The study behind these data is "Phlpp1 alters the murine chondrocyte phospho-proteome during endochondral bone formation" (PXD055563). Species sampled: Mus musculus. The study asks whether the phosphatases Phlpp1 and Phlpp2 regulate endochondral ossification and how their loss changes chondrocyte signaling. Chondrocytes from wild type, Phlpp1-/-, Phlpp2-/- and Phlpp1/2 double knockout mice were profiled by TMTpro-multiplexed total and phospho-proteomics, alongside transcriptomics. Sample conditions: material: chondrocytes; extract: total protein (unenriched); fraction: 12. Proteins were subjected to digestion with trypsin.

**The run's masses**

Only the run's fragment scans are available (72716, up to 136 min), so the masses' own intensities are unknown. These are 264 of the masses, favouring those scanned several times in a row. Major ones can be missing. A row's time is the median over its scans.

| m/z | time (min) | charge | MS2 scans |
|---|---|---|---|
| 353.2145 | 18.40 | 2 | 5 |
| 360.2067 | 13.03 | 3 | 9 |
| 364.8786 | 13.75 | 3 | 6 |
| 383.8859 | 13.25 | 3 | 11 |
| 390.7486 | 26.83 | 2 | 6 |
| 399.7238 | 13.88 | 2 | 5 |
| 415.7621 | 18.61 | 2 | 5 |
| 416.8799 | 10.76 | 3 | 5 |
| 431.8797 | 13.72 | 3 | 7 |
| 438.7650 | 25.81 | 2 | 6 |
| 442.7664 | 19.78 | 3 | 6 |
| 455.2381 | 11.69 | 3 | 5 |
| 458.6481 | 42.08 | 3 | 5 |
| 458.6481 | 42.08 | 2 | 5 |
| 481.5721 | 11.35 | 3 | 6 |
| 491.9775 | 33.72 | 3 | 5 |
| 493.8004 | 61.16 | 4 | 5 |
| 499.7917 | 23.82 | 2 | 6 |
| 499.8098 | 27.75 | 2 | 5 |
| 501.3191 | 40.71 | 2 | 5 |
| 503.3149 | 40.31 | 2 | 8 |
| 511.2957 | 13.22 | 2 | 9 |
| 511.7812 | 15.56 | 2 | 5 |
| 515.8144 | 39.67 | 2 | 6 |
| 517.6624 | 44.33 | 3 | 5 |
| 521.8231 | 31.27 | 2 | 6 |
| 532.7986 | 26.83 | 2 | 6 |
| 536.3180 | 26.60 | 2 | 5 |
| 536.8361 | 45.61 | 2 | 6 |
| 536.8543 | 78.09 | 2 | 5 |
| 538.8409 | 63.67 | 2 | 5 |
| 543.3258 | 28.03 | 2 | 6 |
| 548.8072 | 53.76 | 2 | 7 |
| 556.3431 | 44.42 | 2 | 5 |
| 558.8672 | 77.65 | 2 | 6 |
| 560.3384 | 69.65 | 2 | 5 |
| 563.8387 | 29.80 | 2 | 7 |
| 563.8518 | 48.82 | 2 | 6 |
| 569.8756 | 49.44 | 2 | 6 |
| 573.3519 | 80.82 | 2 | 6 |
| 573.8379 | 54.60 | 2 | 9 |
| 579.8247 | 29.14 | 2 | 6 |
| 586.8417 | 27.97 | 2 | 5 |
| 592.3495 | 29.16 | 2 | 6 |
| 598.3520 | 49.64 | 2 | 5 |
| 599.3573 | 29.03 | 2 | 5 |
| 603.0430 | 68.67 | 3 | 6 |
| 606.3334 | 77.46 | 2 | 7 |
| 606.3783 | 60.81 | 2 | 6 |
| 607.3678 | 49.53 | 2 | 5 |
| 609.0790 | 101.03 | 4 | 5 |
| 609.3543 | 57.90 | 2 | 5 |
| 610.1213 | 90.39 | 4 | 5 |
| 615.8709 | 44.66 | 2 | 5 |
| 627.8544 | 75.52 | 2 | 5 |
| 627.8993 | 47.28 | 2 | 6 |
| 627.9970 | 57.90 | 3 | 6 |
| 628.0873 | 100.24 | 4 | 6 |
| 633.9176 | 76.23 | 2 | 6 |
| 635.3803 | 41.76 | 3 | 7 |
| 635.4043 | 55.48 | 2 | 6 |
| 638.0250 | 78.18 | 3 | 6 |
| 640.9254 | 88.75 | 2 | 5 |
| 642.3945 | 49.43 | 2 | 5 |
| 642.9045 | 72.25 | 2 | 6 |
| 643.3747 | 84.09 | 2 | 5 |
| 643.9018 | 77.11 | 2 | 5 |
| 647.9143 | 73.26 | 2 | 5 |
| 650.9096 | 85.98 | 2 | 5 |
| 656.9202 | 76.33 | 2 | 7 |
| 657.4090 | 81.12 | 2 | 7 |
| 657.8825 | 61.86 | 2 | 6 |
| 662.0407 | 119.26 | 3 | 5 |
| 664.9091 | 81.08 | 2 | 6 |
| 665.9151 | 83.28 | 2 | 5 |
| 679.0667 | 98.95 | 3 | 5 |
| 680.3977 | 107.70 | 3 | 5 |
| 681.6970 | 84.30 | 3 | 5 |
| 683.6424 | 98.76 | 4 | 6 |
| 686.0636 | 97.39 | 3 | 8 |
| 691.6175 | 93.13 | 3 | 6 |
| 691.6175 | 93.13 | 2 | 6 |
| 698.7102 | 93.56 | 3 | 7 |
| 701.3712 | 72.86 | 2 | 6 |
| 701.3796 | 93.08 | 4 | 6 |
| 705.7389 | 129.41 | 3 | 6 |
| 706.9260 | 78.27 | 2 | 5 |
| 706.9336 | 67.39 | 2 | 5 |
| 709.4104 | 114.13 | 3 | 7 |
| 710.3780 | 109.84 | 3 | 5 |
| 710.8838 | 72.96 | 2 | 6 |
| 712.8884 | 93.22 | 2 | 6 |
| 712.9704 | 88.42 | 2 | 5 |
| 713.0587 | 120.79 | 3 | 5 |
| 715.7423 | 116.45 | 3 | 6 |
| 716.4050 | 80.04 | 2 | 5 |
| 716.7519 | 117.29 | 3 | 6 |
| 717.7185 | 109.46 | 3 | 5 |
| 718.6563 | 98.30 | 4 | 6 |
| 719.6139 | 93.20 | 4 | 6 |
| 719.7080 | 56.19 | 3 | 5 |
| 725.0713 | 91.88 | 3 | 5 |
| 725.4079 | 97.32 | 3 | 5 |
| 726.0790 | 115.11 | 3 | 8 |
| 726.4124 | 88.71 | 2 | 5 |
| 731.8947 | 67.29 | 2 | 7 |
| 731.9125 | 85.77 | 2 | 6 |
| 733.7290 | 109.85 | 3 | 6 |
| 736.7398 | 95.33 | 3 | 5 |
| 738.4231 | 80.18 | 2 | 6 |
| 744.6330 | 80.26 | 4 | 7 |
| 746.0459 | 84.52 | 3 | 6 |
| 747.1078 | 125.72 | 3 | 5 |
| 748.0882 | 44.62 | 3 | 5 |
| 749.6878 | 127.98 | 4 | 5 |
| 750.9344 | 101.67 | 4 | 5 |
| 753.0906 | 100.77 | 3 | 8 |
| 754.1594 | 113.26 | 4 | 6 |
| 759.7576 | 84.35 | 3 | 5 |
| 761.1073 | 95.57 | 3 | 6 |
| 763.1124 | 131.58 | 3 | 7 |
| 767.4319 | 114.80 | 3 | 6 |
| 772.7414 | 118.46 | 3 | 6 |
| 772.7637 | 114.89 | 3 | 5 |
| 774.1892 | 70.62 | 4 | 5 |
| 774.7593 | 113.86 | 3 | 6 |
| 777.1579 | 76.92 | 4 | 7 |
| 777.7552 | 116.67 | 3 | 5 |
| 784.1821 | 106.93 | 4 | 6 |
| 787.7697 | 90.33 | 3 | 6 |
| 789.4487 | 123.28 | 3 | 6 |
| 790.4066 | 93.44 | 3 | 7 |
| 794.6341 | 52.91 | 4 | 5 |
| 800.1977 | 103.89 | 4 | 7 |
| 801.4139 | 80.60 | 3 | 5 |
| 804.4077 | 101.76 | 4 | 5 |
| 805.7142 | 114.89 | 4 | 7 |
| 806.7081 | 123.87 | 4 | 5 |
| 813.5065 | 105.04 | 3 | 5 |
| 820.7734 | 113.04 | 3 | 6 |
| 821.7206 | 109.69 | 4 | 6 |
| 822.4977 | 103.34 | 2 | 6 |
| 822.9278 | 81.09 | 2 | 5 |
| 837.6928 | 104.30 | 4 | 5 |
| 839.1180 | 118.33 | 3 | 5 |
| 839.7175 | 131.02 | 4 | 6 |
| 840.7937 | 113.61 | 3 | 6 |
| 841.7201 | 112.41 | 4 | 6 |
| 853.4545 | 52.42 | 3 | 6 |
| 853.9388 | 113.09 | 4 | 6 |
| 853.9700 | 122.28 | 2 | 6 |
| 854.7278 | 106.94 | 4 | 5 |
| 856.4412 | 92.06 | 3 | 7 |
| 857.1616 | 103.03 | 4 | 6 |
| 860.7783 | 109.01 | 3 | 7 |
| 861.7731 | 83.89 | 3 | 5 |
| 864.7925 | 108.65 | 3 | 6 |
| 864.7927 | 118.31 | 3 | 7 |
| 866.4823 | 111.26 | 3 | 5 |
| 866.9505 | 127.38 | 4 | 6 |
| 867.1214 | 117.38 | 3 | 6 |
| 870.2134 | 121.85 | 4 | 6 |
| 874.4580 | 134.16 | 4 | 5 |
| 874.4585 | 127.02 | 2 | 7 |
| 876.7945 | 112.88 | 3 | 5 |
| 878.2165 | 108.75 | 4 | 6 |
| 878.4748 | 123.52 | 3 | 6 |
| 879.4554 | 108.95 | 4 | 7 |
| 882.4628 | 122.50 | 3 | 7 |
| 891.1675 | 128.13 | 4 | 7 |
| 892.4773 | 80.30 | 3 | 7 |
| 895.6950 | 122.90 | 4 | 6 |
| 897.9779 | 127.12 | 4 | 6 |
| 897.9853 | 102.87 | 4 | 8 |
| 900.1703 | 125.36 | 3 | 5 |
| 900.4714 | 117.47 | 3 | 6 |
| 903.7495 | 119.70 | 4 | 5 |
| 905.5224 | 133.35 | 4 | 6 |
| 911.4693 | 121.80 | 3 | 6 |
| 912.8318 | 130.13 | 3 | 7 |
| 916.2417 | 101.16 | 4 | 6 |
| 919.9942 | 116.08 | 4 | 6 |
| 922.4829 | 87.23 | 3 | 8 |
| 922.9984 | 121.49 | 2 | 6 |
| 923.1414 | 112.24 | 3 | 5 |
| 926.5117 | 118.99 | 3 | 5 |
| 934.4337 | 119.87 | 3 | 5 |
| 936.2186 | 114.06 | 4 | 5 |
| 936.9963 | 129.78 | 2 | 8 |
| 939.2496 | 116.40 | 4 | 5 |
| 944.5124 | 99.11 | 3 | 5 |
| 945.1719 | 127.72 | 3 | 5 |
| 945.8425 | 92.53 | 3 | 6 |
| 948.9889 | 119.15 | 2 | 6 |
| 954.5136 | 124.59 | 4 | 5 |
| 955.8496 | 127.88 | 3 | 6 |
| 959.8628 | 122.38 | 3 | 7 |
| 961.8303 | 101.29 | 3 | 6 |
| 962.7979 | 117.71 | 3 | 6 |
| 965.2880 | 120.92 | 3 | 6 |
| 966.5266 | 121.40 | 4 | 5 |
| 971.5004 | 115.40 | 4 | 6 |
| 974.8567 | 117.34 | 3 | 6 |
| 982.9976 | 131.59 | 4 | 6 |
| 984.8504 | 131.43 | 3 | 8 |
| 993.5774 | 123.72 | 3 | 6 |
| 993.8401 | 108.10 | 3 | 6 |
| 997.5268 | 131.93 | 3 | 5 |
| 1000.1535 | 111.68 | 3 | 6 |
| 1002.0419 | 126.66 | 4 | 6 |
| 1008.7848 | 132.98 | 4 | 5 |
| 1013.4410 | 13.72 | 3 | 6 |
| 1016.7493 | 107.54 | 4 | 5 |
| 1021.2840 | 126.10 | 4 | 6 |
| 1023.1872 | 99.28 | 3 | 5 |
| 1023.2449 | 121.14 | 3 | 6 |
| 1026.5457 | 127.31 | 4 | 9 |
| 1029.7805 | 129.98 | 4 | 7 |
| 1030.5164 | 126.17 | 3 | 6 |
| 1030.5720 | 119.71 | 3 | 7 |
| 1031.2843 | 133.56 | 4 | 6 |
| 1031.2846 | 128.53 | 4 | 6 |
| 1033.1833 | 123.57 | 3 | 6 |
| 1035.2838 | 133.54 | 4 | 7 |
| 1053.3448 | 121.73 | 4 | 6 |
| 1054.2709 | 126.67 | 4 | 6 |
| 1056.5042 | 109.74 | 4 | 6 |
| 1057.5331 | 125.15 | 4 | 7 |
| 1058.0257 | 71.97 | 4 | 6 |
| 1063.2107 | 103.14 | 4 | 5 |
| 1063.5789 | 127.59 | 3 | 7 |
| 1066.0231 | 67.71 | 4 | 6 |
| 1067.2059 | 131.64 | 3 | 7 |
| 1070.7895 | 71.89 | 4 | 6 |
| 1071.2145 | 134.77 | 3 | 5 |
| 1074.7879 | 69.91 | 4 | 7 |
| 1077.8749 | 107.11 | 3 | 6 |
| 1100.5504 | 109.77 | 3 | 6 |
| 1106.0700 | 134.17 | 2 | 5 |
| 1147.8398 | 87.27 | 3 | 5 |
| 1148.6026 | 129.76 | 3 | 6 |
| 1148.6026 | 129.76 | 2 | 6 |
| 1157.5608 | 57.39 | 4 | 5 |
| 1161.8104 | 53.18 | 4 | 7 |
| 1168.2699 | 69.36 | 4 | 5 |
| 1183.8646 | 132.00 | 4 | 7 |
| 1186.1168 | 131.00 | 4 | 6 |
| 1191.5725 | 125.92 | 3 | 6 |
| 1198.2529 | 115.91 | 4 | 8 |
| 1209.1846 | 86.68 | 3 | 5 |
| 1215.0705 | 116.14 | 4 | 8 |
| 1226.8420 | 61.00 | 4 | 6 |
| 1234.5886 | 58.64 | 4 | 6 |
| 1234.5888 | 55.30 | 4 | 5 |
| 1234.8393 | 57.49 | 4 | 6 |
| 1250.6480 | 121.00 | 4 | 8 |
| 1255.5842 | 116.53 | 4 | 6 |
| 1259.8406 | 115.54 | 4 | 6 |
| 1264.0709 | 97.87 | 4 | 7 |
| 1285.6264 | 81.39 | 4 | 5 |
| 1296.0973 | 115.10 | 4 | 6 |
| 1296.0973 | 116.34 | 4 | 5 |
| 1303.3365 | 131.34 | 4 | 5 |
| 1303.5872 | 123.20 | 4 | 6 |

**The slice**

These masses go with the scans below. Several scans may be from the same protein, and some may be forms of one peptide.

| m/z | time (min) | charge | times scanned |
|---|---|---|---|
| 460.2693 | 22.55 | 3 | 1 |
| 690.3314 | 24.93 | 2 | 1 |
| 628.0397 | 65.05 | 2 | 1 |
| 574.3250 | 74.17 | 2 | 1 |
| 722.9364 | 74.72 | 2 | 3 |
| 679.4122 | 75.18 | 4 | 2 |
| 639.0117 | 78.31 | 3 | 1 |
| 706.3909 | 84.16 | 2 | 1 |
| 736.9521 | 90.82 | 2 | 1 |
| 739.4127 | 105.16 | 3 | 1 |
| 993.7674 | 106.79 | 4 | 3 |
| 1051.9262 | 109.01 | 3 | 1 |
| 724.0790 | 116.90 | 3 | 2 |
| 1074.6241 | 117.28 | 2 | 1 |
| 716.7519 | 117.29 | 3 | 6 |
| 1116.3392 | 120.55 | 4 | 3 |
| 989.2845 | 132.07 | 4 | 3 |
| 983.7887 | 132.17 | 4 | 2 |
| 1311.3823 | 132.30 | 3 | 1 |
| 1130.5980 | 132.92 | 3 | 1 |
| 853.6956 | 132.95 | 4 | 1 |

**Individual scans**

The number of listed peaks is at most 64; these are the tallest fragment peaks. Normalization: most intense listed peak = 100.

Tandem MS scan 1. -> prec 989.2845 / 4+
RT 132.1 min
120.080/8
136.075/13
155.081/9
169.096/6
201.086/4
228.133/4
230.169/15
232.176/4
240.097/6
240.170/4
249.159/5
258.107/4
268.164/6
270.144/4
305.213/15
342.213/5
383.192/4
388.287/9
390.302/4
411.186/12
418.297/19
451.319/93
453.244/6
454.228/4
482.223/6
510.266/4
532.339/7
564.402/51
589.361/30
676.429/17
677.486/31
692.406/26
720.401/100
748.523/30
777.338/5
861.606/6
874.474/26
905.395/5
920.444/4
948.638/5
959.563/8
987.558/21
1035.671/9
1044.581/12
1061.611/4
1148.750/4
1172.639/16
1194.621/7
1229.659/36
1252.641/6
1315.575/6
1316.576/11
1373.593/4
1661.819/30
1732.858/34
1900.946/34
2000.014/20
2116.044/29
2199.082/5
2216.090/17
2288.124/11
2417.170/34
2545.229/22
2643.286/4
Assignments: y1 451.319 | y2 564.402 | y3 677.486 | y4 748.523 | y5 861.606 | y6 948.638 | y7 1035.671 | y8 1148.750 | b1 418.297 | b3 532.339 | b4 589.361 | b5 720.401 | b7 874.474 | b8 987.558 | b9 1044.581 | b10 1172.639 | b11 1229.659 | b15 1661.819 | b16 1732.858 | b18 1900.946 | b19 2000.014 | b21 2216.090 | b25 2643.286 | a1 390.302 | a5 692.406 | a8 959.563 | int PG 155.081 | int AP 169.096 | int AE 201.086 | int QV 228.133 | int EQ-H2O 240.097 | int EQ 258.107 | int PGL 268.164 | int PAVD 383.192 | int PGLGQ 453.244 | int PGLGQG 510.266 | Imm-Y 136.075 | intact tag 305.213
Peptide call: (tmtpro)-LGGGMPGLGQGPPTDAPAVDTAEQVYISSLALLK(tmtpro) with a sodium ion in place of a proton (+21.982 Da) (unlocalised)
How sure: strong, 90%

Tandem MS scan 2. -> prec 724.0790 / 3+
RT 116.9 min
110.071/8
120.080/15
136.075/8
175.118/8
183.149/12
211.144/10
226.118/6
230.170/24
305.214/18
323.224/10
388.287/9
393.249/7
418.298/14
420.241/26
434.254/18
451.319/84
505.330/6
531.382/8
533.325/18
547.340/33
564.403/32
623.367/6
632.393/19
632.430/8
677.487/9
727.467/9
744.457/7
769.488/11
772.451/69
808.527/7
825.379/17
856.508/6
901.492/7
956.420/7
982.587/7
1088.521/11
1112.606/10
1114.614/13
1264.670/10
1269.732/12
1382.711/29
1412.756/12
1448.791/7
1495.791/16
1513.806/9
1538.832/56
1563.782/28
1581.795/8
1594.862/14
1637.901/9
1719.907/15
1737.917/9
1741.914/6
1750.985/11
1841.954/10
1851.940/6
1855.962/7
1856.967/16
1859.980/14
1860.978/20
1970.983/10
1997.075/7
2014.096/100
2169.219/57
Assignments: y1 451.319 | y3 623.367 | y9 1269.732 | y12 1538.832 | y13 1637.901 | y14 1750.985 | b1 420.241 | b2 533.325 | b3 632.393 | b6 901.492 | b9 1264.670 | b11 1448.791 | b14 1719.907 | a2 505.330 | intact tag 305.214
Peptide call: (tmtpro)-DIVPGDIVEIAVGDK(tmtpro) plus a sodium ion in place of a proton (+21.982 Da), site not determined
How sure: strong, 90%

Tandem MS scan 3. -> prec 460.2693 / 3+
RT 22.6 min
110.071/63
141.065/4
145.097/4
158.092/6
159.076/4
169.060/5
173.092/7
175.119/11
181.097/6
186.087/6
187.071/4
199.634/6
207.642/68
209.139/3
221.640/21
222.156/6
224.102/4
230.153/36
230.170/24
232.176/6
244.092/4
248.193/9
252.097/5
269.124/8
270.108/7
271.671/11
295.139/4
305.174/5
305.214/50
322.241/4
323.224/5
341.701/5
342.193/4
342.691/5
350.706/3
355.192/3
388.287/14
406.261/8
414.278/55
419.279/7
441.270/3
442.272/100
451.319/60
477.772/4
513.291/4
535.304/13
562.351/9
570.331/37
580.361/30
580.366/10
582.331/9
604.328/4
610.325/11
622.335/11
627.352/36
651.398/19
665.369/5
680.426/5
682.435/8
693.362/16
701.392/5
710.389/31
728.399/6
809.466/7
Assignments: y1 451.319 | y2 580.361 | y3 651.398 | y5 809.466 | b1 442.272 | b1(2+) 221.640 | b2 570.331 | b3 627.352 | b4 728.399 | y2-H2O 562.351 | b3-NH3 610.325 | b3-H2O(2+) 305.174 | b4-H2O 710.389 | a1 414.278 | int GT-H2O 141.065 | int TA-CO 145.097 | int QG-CO 158.092 | int GT 159.076 | int TA 173.092 | int QG 186.087 | Imm-H 110.071 | intact tag 305.214
Peptide call: (tmtpro)-HQGTAEK(tmtpro)
How sure: very strong, 99%

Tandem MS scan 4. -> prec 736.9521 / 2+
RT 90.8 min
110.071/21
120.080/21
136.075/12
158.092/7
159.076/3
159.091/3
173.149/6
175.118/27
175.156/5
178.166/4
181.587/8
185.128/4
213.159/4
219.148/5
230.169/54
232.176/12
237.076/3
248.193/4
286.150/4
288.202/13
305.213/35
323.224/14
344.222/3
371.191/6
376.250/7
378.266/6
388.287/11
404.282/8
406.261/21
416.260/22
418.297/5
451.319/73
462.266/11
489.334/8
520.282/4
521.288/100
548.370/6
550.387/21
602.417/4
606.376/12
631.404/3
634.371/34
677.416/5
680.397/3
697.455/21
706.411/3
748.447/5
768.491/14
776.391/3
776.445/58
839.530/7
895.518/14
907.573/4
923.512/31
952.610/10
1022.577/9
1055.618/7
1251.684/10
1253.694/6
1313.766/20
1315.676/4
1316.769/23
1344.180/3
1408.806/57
Assignments: y1 451.319 | y2 550.387 | y3 697.455 | y4 768.491 | y5 839.530 | y6 952.610 | b1 406.261 | b2 521.288 | b3 634.371 | b5 776.445 | b6 923.512 | b7 1022.577 | a1 378.266 | a3 606.376 | a5 748.447 | a6 895.518 | int IA 185.128 | int DIAA 371.191 | Imm-F 120.080 | intact tag 305.213
Peptide call: (tmtpro)-TDIAAFVK(tmtpro)
How sure: very strong, 99%

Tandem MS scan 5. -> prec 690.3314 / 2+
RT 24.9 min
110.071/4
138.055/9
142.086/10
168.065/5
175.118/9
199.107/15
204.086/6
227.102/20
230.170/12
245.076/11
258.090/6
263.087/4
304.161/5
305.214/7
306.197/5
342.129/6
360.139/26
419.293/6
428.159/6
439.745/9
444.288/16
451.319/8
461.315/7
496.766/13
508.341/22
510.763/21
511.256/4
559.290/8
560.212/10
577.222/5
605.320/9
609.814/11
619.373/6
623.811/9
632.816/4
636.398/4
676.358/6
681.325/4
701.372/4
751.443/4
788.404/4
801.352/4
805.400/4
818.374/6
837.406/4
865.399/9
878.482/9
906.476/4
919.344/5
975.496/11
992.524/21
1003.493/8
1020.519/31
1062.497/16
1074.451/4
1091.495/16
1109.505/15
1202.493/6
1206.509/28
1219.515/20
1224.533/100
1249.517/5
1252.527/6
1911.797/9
Assignments: y2 263.087 | y3 360.139 | y8 919.344 | b1 461.315 | b5 906.476 | b6 1020.519 | b6(2+) 510.763 | b7(2+) 559.290 | b8(2+) 623.811 | y2-H2O 245.076 | y3-H2O 342.129 | b3-NH3 701.372 | b4-NH3 788.404 | b6-NH3 1003.493 | a5 878.482 | a6 992.524 | precursor-H2O(2+) 681.325 | int PC(cam)STN 560.212 | intact tag 305.214
Peptide call: (tmtpro)-RPC(cam)STNPED
How sure: very strong, 98%

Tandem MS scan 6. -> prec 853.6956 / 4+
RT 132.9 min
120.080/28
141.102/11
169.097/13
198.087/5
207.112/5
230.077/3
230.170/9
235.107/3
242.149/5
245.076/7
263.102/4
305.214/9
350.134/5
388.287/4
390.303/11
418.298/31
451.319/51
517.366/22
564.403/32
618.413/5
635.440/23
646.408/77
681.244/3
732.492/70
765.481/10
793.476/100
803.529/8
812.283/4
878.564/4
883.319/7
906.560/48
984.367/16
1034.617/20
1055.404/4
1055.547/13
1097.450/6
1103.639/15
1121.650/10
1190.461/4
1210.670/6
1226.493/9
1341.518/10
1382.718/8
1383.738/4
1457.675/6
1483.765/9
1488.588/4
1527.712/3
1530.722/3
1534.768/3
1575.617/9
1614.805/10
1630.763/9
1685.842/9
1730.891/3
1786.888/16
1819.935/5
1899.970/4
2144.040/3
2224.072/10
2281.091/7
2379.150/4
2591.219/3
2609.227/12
Assignments: y1 451.319 | y2 564.403 | y3 635.440 | y4 732.492 | y5 803.529 | y11 1382.718 | y12 1483.765 | y13 1614.805 | y14 1685.842 | y15 1786.888 | y16 1899.970 | y18 2144.040 | b1 418.298 | b2 517.366 | b3 646.408 | b4 793.476 | b5 906.560 | b6 1034.617 | b7 1121.650 | b9 1383.738 | b17 2224.072 | b18 2281.091 | b21 2609.227 | b7-H2O 1103.639 | b21-H2O 2591.219 | a1 390.303 | a3 618.413 | a4 765.481 | a5 878.564 | int AP-CO 141.102 | int AP 169.097 | int SF-CO 207.112 | int ND 230.077 | int SF 235.107 | int LQ 242.149 | int DE 245.076 | int FD 263.102 | int SFD 350.134 | Imm-F 120.080 | intact tag 305.214
Peptide call: (tmtpro)-IVEFLQSFDEITAMTGDGVNDAPALK(tmtpro), carrying a sodium ion in place of a proton (+21.982 Da) at an undetermined site
How sure: strong, 90%

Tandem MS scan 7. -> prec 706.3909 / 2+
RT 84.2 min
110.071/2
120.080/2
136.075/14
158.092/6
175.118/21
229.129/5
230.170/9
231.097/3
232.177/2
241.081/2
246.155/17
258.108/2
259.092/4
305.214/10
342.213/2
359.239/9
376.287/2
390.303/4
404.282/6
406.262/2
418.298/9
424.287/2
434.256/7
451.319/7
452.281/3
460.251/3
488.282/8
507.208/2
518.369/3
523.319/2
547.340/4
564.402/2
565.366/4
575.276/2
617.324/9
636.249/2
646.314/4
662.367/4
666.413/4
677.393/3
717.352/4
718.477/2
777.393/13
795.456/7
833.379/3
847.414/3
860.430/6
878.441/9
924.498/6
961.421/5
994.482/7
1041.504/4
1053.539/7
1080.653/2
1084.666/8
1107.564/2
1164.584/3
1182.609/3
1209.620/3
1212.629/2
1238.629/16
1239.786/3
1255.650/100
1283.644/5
Assignments: y1 175.118 | y2 246.155 | y3 359.239 | y4 488.282 | y5 617.324 | y7 847.414 | y8 994.482 | b1 418.298 | b2 565.366 | b3 666.413 | b4 795.456 | b5 924.498 | b6 1053.539 | y1-NH3 158.092 | y2-NH3 229.129 | y3-NH3 342.213 | a1 390.303 | int FTEE 507.208 | Imm-F 120.080 | intact tag 305.214
Peptide call: (tmtpro)-LFTEEELAR
How sure: very strong, 99%

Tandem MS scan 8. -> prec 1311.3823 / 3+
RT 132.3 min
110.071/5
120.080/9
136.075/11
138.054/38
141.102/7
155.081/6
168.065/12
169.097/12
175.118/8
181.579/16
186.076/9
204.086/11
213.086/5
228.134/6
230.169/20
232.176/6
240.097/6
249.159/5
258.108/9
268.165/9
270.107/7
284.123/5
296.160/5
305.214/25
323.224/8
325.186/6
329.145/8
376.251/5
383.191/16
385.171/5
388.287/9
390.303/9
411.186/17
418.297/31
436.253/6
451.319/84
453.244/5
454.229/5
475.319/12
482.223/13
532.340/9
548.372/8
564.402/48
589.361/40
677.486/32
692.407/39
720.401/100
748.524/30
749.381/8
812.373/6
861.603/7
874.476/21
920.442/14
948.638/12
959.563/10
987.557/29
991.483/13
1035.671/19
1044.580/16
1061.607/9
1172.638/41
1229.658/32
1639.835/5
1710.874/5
Relative to scan 1, the neutral mass is about 21.98 Da lighter. Recurring here: scan 1's b11, y1, y2, y3, y4, y5, y6 and y7. Moved by the same mass: scan 1's b15 to 1639.835, b16 to 1710.874.
Assignments: y1 451.319 | y2 564.402 | y3 677.486 | y4 748.524 | y5 861.603 | y6 948.638 | y7 1035.671 | b1 418.297 | b2 475.319 | b3 532.340 | b4 589.361 | b5 720.401 | b7 874.476 | b8 987.557 | b9 1044.580 | b10 1172.638 | b11 1229.658 | b15 1639.835 | b16 1710.874 | a1 390.303 | a5 692.407 | a8 959.563 | int AP-CO 141.102 | int PG 155.081 | int AP 169.097 | int QV 228.134 | int EQ-H2O 240.097 | int EQ 258.108 | int PGL 268.165 | int DAP 284.123 | int PPT 296.160 | int PGLG 325.186 | int AEQ 329.145 | int PAVD 383.191 | int PTDA 385.171 | int PPTD 411.186 | int PGLGQ 453.244 | int PPTDA 482.223 | Imm-Y 136.075 | intact tag 305.214
Peptide call: (tmtpro)-LGGGMPGLGQGPPTDAPAVDTAEQVYISSLALLK(tmtpro)
How sure: very strong, 99%

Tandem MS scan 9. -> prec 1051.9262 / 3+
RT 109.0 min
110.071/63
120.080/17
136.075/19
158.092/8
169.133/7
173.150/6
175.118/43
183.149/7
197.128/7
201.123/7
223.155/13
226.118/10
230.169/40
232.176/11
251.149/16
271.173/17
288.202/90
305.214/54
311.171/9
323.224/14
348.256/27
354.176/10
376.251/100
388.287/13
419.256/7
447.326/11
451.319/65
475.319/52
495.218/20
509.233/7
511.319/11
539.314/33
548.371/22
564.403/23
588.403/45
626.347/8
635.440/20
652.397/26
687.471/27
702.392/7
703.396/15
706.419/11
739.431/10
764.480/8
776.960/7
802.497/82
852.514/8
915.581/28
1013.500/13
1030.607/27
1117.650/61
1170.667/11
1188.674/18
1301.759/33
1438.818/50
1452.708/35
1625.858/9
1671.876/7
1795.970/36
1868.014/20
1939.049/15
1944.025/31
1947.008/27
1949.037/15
Assignments: y1 451.319 | y2 564.403 | y3 635.440 | y4 764.480 | y8 1117.650 | b1 376.251 | b2 475.319 | b3 588.403 | b4 687.471 | b5 802.497 | b6 915.581 | b7 1030.607 | b9 1188.674 | b10 1301.759 | b11 1438.818 | b14 1795.970 | b9-H2O 1170.667 | a1 348.256 | a2 447.326 | int VP-CO 169.133 | int VP 197.128 | int LH-CO 223.155 | int PGA 226.118 | int LH 251.149 | int PGAQ 354.176 | int HIED 495.218 | Imm-H 110.071 | intact tag 305.214
Peptide call: (tmtpro)-AVLVDLN(deam)GTLHIEDAAVPGAQEALK(tmtpro)
How sure: very strong, 99%

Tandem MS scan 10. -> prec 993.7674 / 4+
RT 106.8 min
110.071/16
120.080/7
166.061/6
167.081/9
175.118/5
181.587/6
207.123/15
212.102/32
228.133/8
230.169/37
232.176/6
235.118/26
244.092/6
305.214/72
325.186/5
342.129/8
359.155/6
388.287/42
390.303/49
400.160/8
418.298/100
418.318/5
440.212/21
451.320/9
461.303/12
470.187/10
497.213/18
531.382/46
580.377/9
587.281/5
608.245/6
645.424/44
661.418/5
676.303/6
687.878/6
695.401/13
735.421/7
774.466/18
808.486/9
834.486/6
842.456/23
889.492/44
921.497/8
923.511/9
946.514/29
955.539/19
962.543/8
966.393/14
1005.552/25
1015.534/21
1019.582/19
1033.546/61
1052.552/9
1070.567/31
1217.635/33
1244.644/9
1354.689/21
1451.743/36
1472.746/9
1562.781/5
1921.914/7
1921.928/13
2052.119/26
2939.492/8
Assignments: y4 842.456 | y5 955.539 | y6 1070.567 | y7 1217.635 | y8 1354.689 | y9 1451.743 | y19 2939.492 | b1 418.298 | b2 531.382 | b3 645.424 | b4 774.466 | b5 889.492 | b6 946.514 | b7 1033.546 | b9 1244.644 | b11 1472.746 | b13 2052.119 | y6-H2O 1052.552 | y10-NH3 1562.781 | b7-H2O 1015.534 | a1 390.303 | a7 1005.552 | int PH-CO 207.123 | int PN 212.102 | int LN 228.133 | int PH 235.118 | int NE 244.092 | int PNL 325.186 | int PED 342.129 | int HFD 400.160 | int PNLD 440.212 | int PEDQ 470.187 | int PHFD 497.213 | int FK(tmtpro) 580.377 | int PNLDF 587.281 | int DIK(tmtpro) 661.418 | int DFK(tmtpro) 695.401 | int LDFK(tmtpro) 808.486 | int PNLDFK(tmtpro) 1019.582 | Imm-H 110.071 | Imm-F 120.080 | intact tag 305.214
Peptide call: (tmtpro)-ILNEDGSPNLDFK(tmtpro)PEDQPHFDIK(tmtpro)DEF
How sure: very strong, 99%

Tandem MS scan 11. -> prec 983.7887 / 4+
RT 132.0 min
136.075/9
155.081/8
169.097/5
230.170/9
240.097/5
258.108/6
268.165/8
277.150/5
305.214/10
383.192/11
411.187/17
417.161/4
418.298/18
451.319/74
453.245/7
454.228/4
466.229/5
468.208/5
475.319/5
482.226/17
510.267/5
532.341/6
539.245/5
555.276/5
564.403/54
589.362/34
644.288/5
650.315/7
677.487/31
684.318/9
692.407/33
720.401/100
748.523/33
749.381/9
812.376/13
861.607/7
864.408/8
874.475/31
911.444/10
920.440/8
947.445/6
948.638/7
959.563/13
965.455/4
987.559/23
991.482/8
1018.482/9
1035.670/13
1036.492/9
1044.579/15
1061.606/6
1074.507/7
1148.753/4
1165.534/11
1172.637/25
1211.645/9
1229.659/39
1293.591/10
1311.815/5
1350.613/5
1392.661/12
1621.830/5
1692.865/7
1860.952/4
Same neutral mass as scan 8, at another charge and at about the same time. Recurring here: that scan's b11, y1, y2, y3, y4, y5, y6 and y7.
Assignments: y1 451.319 | y2 564.403 | y3 677.487 | y4 748.523 | y5 861.607 | y6 948.638 | y7 1035.670 | y8 1148.753 | y9 1311.815 | b1 418.298 | b2 475.319 | b3 532.341 | b4 589.362 | b5 720.401 | b7 874.475 | b8 987.559 | b9 1044.579 | b10 1172.637 | b11 1229.659 | b11-H2O 1211.645 | b15-H2O 1621.830 | b16-H2O 1692.865 | b18-H2O 1860.952 | a5 692.407 | a8 959.563 | int PG 155.081 | int AP 169.097 | int EQ-H2O 240.097 | int EQ 258.108 | int PGL 268.165 | int PAVD 383.192 | int PPTD 411.187 | int DTAE 417.161 | int PGLGQ 453.245 | int PPTDA 482.226 | int PGLGQG 510.267 | int PAVDTA 555.276 | Imm-Y 136.075 | intact tag 305.214
Peptide call: (tmtpro)-LGGGMPGLGQGPPTDAPAVDTAEQVYISSLALLK(tmtpro)
How sure: very strong, 99%

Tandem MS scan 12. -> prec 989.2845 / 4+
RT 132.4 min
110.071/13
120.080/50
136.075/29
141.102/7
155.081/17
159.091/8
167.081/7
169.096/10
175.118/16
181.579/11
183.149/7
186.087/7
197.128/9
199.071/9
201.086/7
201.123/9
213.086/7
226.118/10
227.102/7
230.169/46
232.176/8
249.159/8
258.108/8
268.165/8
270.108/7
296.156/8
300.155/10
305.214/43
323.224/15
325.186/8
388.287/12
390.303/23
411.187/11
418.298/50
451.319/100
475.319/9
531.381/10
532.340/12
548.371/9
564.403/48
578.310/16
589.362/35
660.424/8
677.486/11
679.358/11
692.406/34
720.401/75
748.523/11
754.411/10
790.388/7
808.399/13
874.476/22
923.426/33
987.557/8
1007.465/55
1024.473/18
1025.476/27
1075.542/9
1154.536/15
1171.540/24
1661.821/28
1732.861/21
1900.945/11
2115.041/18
Assignments: y1 451.319 | y2 564.403 | y3 677.486 | y4 748.523 | b1 418.298 | b2 475.319 | b3 532.340 | b4 589.362 | b5 720.401 | b7 874.476 | b8 987.557 | b15 1661.821 | b16 1732.861 | b18 1900.945 | b20 2115.041 | a1 390.303 | a5 692.406 | int AP-CO 141.102 | int PG 155.081 | int AP 169.096 | int GQ 186.087 | int AE 201.086 | int IS 201.123 | int EQ 258.108 | int PGL 268.165 | int PGLG 325.186 | Imm-Y 136.075 | intact tag 305.214
Peptide call: (tmtpro)-LGGGMPGLGQGPPTDAPAVDTAEQVYISSLALLK(tmtpro) plus a sodium ion in place of a proton (+21.982 Da), site not determined
How sure: weak, 40%
Next best: something else (weak, 60%)

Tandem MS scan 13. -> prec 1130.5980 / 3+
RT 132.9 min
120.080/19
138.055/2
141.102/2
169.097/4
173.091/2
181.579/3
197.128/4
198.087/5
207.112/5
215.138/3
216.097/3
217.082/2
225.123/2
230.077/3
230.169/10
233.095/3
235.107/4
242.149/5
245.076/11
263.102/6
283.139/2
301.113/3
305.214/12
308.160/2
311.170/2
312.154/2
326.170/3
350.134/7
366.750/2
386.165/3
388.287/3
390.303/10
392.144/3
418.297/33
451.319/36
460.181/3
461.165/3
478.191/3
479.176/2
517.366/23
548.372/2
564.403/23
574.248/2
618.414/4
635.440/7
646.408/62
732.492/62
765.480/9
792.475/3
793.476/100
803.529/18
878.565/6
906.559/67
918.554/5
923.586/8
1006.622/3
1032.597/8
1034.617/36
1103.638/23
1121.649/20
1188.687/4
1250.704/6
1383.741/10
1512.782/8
Relative to scan 6, this peptide measures about 21.98 Da lighter. Recurring here: scan 6's b6, b7, b9, y1, y2, y3, y4 and y5.
Assignments: y1 451.319 | y2 564.403 | y3 635.440 | y4 732.492 | y4(2+) 366.750 | y5 803.529 | y6 918.554 | y7 1032.597 | y9 1188.687 | b1 418.297 | b2 517.366 | b3 646.408 | b4 793.476 | b5 906.559 | b6 1034.617 | b7 1121.649 | b9 1383.741 | b10 1512.782 | b7-H2O 1103.638 | b8-H2O 1250.704 | a1 390.303 | a3 618.414 | a4 765.480 | a5 878.565 | a6 1006.622 | int AP-CO 141.102 | int AP 169.097 | int TA 173.091 | int IT-H2O 197.128 | int QS-H2O 198.087 | int SF-CO 207.112 | int IT 215.138 | int QS 216.097 | int DE-CO 217.082 | int ND 230.077 | int MT 233.095 | int SF 235.107 | int LQ 242.149 | int DE 245.076 | int FD 263.102 | int NDA 301.113 | int SFD 350.134 | int DGVN 386.165 | int FDE 392.144 | int QSFD 478.191 | int SFDE 479.176 | Imm-F 120.080 | intact tag 305.214
Peptide call: (tmtpro)-IVEFLQSFDEITAMTGDGVNDAPALK(tmtpro)
How sure: very strong, 99%

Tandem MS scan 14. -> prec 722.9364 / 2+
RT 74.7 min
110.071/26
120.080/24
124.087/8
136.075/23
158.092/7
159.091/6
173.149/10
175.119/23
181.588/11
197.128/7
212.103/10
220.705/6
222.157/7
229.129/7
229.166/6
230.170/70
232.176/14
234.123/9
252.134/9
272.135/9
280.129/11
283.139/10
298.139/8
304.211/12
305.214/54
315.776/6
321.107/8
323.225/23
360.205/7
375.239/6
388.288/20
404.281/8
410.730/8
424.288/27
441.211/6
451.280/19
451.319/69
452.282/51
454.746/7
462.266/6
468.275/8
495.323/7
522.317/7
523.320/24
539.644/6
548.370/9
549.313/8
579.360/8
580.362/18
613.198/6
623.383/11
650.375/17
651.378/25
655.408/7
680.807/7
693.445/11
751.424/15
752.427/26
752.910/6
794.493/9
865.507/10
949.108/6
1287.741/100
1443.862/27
Assignments: y1 451.319 | y2 580.362 | y3 693.445 | y4 794.493 | b1 452.282 | b2 523.320 | b3 651.378 | b4 752.427 | b5 865.507 | a1 424.288 | a2 495.323 | a3 623.383 | Imm-F 120.080 | intact tag 305.214
Peptide call: (tmtpro)-FAQTLEK(tmtpro)
How sure: very strong, 99%

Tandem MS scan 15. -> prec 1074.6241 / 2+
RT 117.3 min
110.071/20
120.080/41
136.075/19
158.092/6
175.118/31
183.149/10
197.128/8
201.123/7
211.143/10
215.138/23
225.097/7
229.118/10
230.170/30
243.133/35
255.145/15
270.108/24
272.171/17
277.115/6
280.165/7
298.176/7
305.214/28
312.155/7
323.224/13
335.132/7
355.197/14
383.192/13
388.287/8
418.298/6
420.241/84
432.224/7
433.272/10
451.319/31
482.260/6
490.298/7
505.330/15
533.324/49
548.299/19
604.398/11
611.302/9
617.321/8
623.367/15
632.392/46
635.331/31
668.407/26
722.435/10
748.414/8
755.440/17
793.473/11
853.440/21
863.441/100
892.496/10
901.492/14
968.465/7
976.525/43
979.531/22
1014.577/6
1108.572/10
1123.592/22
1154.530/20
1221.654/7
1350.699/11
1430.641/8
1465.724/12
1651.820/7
Compared with scan 2, this peptide measures about 21.98 Da lighter. Recurring here: scan 2's b1, b2, b3, b6, y1 and y3.
Assignments: y1 451.319 | y3 623.367 | y4 722.435 | y5 793.473 | b1 420.241 | b2 533.324 | b3 632.392 | b6 901.492 | b7 1014.577 | a2 505.330 | a3 604.398 | int PGD 270.108 | int PGDI 383.192 | int PGDIV 482.260 | int PGDIVE 611.302 | intact tag 305.214
Peptide call: (tmtpro)-DIVPGDIVEIAVGDK(tmtpro)
How sure: very strong, 99%

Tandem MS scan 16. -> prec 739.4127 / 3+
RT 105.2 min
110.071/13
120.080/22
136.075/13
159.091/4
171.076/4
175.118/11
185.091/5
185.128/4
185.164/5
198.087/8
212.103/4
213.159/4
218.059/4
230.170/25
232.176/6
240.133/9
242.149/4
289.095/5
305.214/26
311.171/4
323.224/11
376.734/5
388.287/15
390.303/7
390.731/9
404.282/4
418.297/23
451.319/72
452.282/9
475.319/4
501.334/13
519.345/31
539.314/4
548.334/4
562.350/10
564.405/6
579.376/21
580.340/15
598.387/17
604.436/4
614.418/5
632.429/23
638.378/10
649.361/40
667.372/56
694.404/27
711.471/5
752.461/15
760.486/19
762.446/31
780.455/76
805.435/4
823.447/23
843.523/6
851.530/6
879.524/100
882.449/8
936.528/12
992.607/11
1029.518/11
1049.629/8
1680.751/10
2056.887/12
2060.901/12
Assignments: y1 451.319 | y2 579.376 | y3 694.404 | y4 823.447 | y5 936.528 | b1 452.282 | b2 580.340 | b3 667.372 | b4 780.455 | b5 879.524 | b6 992.607 | b7 1049.629 | y2-NH3 562.350 | y4-H2O 805.435 | b3-H2O 649.361 | b4-H2O 762.446 | a4 752.461 | a5 851.530 | int AL 185.128 | int IV-CO 185.164 | int IV 213.159 | int GC(cam) 218.059 | int GC(cam)A 289.095 | Imm-F 120.080 | intact tag 305.214
Peptide call: (tmtpro)-FQSIVIGC(cam)ALEDQK(tmtpro)
How sure: very strong, 99%

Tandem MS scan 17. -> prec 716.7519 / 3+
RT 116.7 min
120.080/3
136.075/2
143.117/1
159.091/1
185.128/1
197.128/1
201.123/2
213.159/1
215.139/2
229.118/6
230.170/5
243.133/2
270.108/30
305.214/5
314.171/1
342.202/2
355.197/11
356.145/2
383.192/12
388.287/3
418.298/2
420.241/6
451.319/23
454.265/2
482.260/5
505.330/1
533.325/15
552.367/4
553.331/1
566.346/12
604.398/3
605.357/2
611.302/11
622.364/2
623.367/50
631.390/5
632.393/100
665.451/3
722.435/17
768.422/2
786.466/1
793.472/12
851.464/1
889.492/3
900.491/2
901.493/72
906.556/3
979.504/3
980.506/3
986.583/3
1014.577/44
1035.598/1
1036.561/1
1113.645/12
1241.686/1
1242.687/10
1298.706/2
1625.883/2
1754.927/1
The same neutral mass as scan 15, at another charge. Shared peaks include scan 15's b2, b3, b6, b7, y1, y3, y4 and y5.
Assignments: y1 451.319 | y2 566.346 | y3 623.367 | y4 722.435 | y5 793.472 | y6 906.556 | y7 1035.598 | b1 420.241 | b2 533.325 | b3 632.393 | b5 786.466 | b6 901.493 | b7 1014.577 | b8 1113.645 | b9 1242.687 | y3-H2O 605.357 | a2 505.330 | a3 604.398 | a7 986.583 | int IA 185.128 | int VP 197.128 | int DI-CO 201.123 | int IV 213.159 | int EI-CO 215.139 | int DI 229.118 | int EI 243.133 | int PGD 270.108 | int EIA 314.171 | int IVE 342.202 | int PGDI 383.192 | int PGDIV 482.260 | int PGDIVE 611.302 | intact tag 305.214
Peptide call: (tmtpro)-DIVPGDIVEIAVGDK(tmtpro)
How sure: very strong, 99%

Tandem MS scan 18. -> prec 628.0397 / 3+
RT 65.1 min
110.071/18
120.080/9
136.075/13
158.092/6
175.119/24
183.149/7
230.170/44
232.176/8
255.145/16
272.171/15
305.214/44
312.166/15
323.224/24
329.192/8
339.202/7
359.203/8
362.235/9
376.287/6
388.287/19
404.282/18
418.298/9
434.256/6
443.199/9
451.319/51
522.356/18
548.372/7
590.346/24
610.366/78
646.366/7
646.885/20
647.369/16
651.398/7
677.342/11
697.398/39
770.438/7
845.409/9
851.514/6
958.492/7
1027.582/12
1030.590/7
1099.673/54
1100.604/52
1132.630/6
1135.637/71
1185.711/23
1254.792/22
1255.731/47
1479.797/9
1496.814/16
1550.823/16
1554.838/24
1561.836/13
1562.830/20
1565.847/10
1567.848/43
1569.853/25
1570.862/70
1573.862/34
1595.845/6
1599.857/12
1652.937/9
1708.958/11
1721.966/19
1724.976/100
Assignments: y1 175.119 | y2 272.171 | y3 359.203 | y6 697.398 | y8(2+) 646.885 | b1 362.235 | b3 590.346 | b5 1185.711 | y1-NH3 158.092 | y2-NH3 255.145 | Imm-Y 136.075 | intact tag 305.214
Peptide call: (tmtpro)-GLDYK(tmtpro)PIQSPR
How sure: strong, 90%

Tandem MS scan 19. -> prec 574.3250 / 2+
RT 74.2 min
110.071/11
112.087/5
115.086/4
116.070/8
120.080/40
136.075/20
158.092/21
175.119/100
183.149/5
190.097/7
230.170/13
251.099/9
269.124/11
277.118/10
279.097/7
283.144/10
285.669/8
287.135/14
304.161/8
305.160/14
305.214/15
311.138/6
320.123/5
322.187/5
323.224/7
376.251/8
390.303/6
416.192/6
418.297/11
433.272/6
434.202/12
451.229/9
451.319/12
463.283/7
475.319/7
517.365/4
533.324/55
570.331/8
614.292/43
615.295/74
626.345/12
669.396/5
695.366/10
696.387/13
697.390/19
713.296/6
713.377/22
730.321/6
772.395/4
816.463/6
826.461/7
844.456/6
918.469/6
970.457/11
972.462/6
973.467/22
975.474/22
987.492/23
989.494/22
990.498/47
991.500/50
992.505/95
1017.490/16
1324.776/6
Assignments: y1 175.119 | y2 322.187 | y6 772.395 | b1 376.251 | b2 463.283 | b3 626.345 | b4 713.377 | b5 826.461 | y1-NH3 158.092 | y2-NH3 305.160 | b4-H2O 695.366 | Imm-R-NH3 112.087 | Imm-F 120.080 | Imm-Y 136.075 | intact tag 305.214
Peptide call: (tmtpro)-ASYSLFR
How sure: very strong, 99%

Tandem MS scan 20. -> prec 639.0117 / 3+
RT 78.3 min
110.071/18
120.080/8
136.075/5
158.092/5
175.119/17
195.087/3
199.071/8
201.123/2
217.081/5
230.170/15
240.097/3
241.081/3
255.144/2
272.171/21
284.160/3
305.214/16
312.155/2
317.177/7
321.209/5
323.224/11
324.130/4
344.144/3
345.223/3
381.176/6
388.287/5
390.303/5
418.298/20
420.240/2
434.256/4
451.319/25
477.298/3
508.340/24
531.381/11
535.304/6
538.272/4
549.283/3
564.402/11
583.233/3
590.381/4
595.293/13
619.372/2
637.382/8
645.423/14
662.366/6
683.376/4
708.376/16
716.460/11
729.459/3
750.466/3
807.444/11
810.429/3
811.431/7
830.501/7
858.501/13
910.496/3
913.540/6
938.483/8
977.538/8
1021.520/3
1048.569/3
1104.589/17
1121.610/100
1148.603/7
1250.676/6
Assignments: y1 175.119 | y2 272.171 | y4 538.272 | y5 595.293 | y6 708.376 | y7 807.444 | y8 938.483 | b1 418.298 | b2 531.381 | b3 645.423 | b4 716.460 | b5 830.501 | b6 977.538 | y1-NH3 158.092 | y2-NH3 255.144 | y9-CH4SO 1021.520 | b6-CH4SO 913.540 | a1 390.303 | int GHE 324.130 | Imm-H 110.071 | intact tag 305.214
Peptide call: (tmtpro)-LINANM(ox)MVLGHEPR
How sure: very strong, 99%

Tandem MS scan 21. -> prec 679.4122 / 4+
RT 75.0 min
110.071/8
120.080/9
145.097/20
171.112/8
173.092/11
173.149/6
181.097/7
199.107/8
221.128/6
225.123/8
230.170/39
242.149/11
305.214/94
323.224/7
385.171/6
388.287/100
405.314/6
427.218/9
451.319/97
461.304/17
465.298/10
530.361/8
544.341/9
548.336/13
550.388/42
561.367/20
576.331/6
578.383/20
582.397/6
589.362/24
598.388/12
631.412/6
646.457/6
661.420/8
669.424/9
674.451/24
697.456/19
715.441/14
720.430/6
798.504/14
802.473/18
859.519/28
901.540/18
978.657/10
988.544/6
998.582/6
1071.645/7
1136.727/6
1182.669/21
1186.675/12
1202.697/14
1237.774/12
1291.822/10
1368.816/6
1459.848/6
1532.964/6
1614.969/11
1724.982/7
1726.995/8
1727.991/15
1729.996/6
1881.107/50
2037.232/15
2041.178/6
Assignments: y1 451.319 | y2 550.388 | y3 697.456 | y4 798.504 | y6 998.582 | y8 1182.669 | y9 1614.969 | y10 1729.996 | y13 2041.178 | b2 242.149 | b3 674.451 | b8 1532.964 | b2-NH3 225.123 | a3 646.457 | int PSAE 385.171 | int PTLD 427.218 | int K(tmtpro)PT 631.412 | int LDK(tmtpro) 661.420 | int PTLDK(tmtpro) 859.519 | Imm-F 120.080 | intact tag 305.214
Peptide call: IQK(tmtpro)PTLDK(tmtpro)PSAETFVK(tmtpro)
How sure: very strong, 99%

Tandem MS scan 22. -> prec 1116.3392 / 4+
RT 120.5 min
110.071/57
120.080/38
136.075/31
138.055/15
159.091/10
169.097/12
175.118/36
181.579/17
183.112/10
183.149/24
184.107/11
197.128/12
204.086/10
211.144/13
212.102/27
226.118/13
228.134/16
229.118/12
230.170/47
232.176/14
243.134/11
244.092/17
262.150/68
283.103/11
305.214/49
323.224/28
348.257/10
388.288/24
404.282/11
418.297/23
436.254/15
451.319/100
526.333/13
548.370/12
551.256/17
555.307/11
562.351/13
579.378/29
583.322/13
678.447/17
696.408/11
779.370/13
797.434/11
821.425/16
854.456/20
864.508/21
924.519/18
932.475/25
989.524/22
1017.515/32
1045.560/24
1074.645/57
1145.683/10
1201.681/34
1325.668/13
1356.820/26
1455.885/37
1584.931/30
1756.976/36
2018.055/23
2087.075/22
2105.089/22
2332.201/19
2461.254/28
Assignments: y1 451.319 | y2 579.378 | y3 678.447 | y5 864.508 | y7 1074.645 | y8 1145.683 | b1 436.254 | b2 583.322 | b3 696.408 | b5 924.519 | b6 1356.820 | b7 1455.885 | b8 1584.931 | b10 1756.976 | b12 2018.055 | b13 2105.089 | b15 2332.201 | b16 2461.254 | y2-NH3 562.351 | b13-H2O 2087.075 | int AP 169.097 | int PI-CO 183.149 | int PI 211.144 | int LN 228.134 | int LD 229.118 | int NE 244.092 | Imm-F 120.080 | Imm-Y 136.075 | intact tag 305.214
Peptide call: (tmtpro)-MFILDK(tmtpro)VEGDTC(cam)SLNEFSITGSTYAPIGEVQK(tmtpro)
How sure: very strong, 99%

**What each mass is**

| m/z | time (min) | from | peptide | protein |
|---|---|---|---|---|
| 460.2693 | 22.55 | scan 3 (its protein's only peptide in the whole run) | (tmtpro)-HQGTAEK(tmtpro) | Fstl1 (rests on one peptide) |
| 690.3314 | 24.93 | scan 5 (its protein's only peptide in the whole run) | (tmtpro)-RPC(cam)STNPED | P4ha3 (rests on one peptide) |
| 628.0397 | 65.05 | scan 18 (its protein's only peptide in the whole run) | (tmtpro)-GLDYK(tmtpro)PIQSPR | Pde4dip (or a close relative) (rests on one peptide) |
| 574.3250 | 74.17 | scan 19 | (tmtpro)-ASYSLFR | Hsd17b12 |
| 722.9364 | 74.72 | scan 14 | (tmtpro)-FAQTLEK(tmtpro) | Idh2 |
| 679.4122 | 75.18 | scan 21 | IQK(tmtpro)PTLDK(tmtpro)PSAETFVK(tmtpro) | Hsd17b12 |
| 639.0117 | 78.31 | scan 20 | (tmtpro)-LINANM(ox)MVLGHEPR | Psmd14 |
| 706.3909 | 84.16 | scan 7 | (tmtpro)-LFTEEELAR | Nenf |
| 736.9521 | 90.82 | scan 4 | (tmtpro)-TDIAAFVK(tmtpro) | Map2k3 |
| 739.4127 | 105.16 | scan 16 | (tmtpro)-FQSIVIGC(cam)ALEDQK(tmtpro) | Bag2 |
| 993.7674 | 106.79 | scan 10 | (tmtpro)-ILNEDGSPNLDFK(tmtpro)PEDQPHFDIK(tmtpro)DEF | Nenf |
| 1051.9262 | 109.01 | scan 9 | (tmtpro)-AVLVDLN(deam)GTLHIEDAAVPGAQEALK(tmtpro) | Hdhd2 |
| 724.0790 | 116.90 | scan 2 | (tmtpro)-DIVPGDIVEIAVGDK(tmtpro), carrying a sodium ion in place of a proton (+21.982 Da) at an undetermined site | Atp2a2 |
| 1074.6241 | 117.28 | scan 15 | (tmtpro)-DIVPGDIVEIAVGDK(tmtpro) | Atp2a2 |
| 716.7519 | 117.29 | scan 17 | (tmtpro)-DIVPGDIVEIAVGDK(tmtpro) | Atp2a2 |
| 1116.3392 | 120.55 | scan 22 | (tmtpro)-MFILDK(tmtpro)VEGDTC(cam)SLNEFSITGSTYAPIGEVQK(tmtpro) | Atp2a2 |
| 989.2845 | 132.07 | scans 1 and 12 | (tmtpro)-LGGGMPGLGQGPPTDAPAVDTAEQVYISSLALLK(tmtpro) with a sodium ion in place of a proton (+21.982 Da); the site is not settled | Psmd14 |
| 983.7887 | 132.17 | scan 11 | (tmtpro)-LGGGMPGLGQGPPTDAPAVDTAEQVYISSLALLK(tmtpro) | Psmd14 |
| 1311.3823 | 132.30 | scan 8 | (tmtpro)-LGGGMPGLGQGPPTDAPAVDTAEQVYISSLALLK(tmtpro) | Psmd14 |
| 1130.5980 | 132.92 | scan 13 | (tmtpro)-IVEFLQSFDEITAMTGDGVNDAPALK(tmtpro) | Atp2a2 |
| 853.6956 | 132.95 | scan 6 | (tmtpro)-IVEFLQSFDEITAMTGDGVNDAPALK(tmtpro) with a sodium ion in place of a proton (+21.982 Da); the site is not settled | Atp2a2 |

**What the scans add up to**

- Scans 1, 8, 11 and 20: 2 peptides of 26S proteasome non-ATPase regulatory subunit 14 (Psmd14, O35593). These scans cover residues 7-40 and 162-175 of its 310 residues. Scan 12 may belong here too.
- Scans 2, 6, 13, 15, 17 and 22: 3 peptides of Sarcoplasmic/endoplasmic reticulum calcium ATPase 2 (Atp2a2, O55143). These scans cover residues 144-158, 366-397 and 686-711 of its 1044 residues.
- Scans 7 and 10: 2 peptides of Neudesin (Nenf, Q9CQ45). These scans cover residues 45-53 and 146-171 of its 171 residues.
- Scans 19 and 21: 2 peptides of Very-long-chain 3-oxoacyl-CoA reductase (Hsd17b12, O70503). These scans cover residues 26-32 and 242-257 of its 312 residues.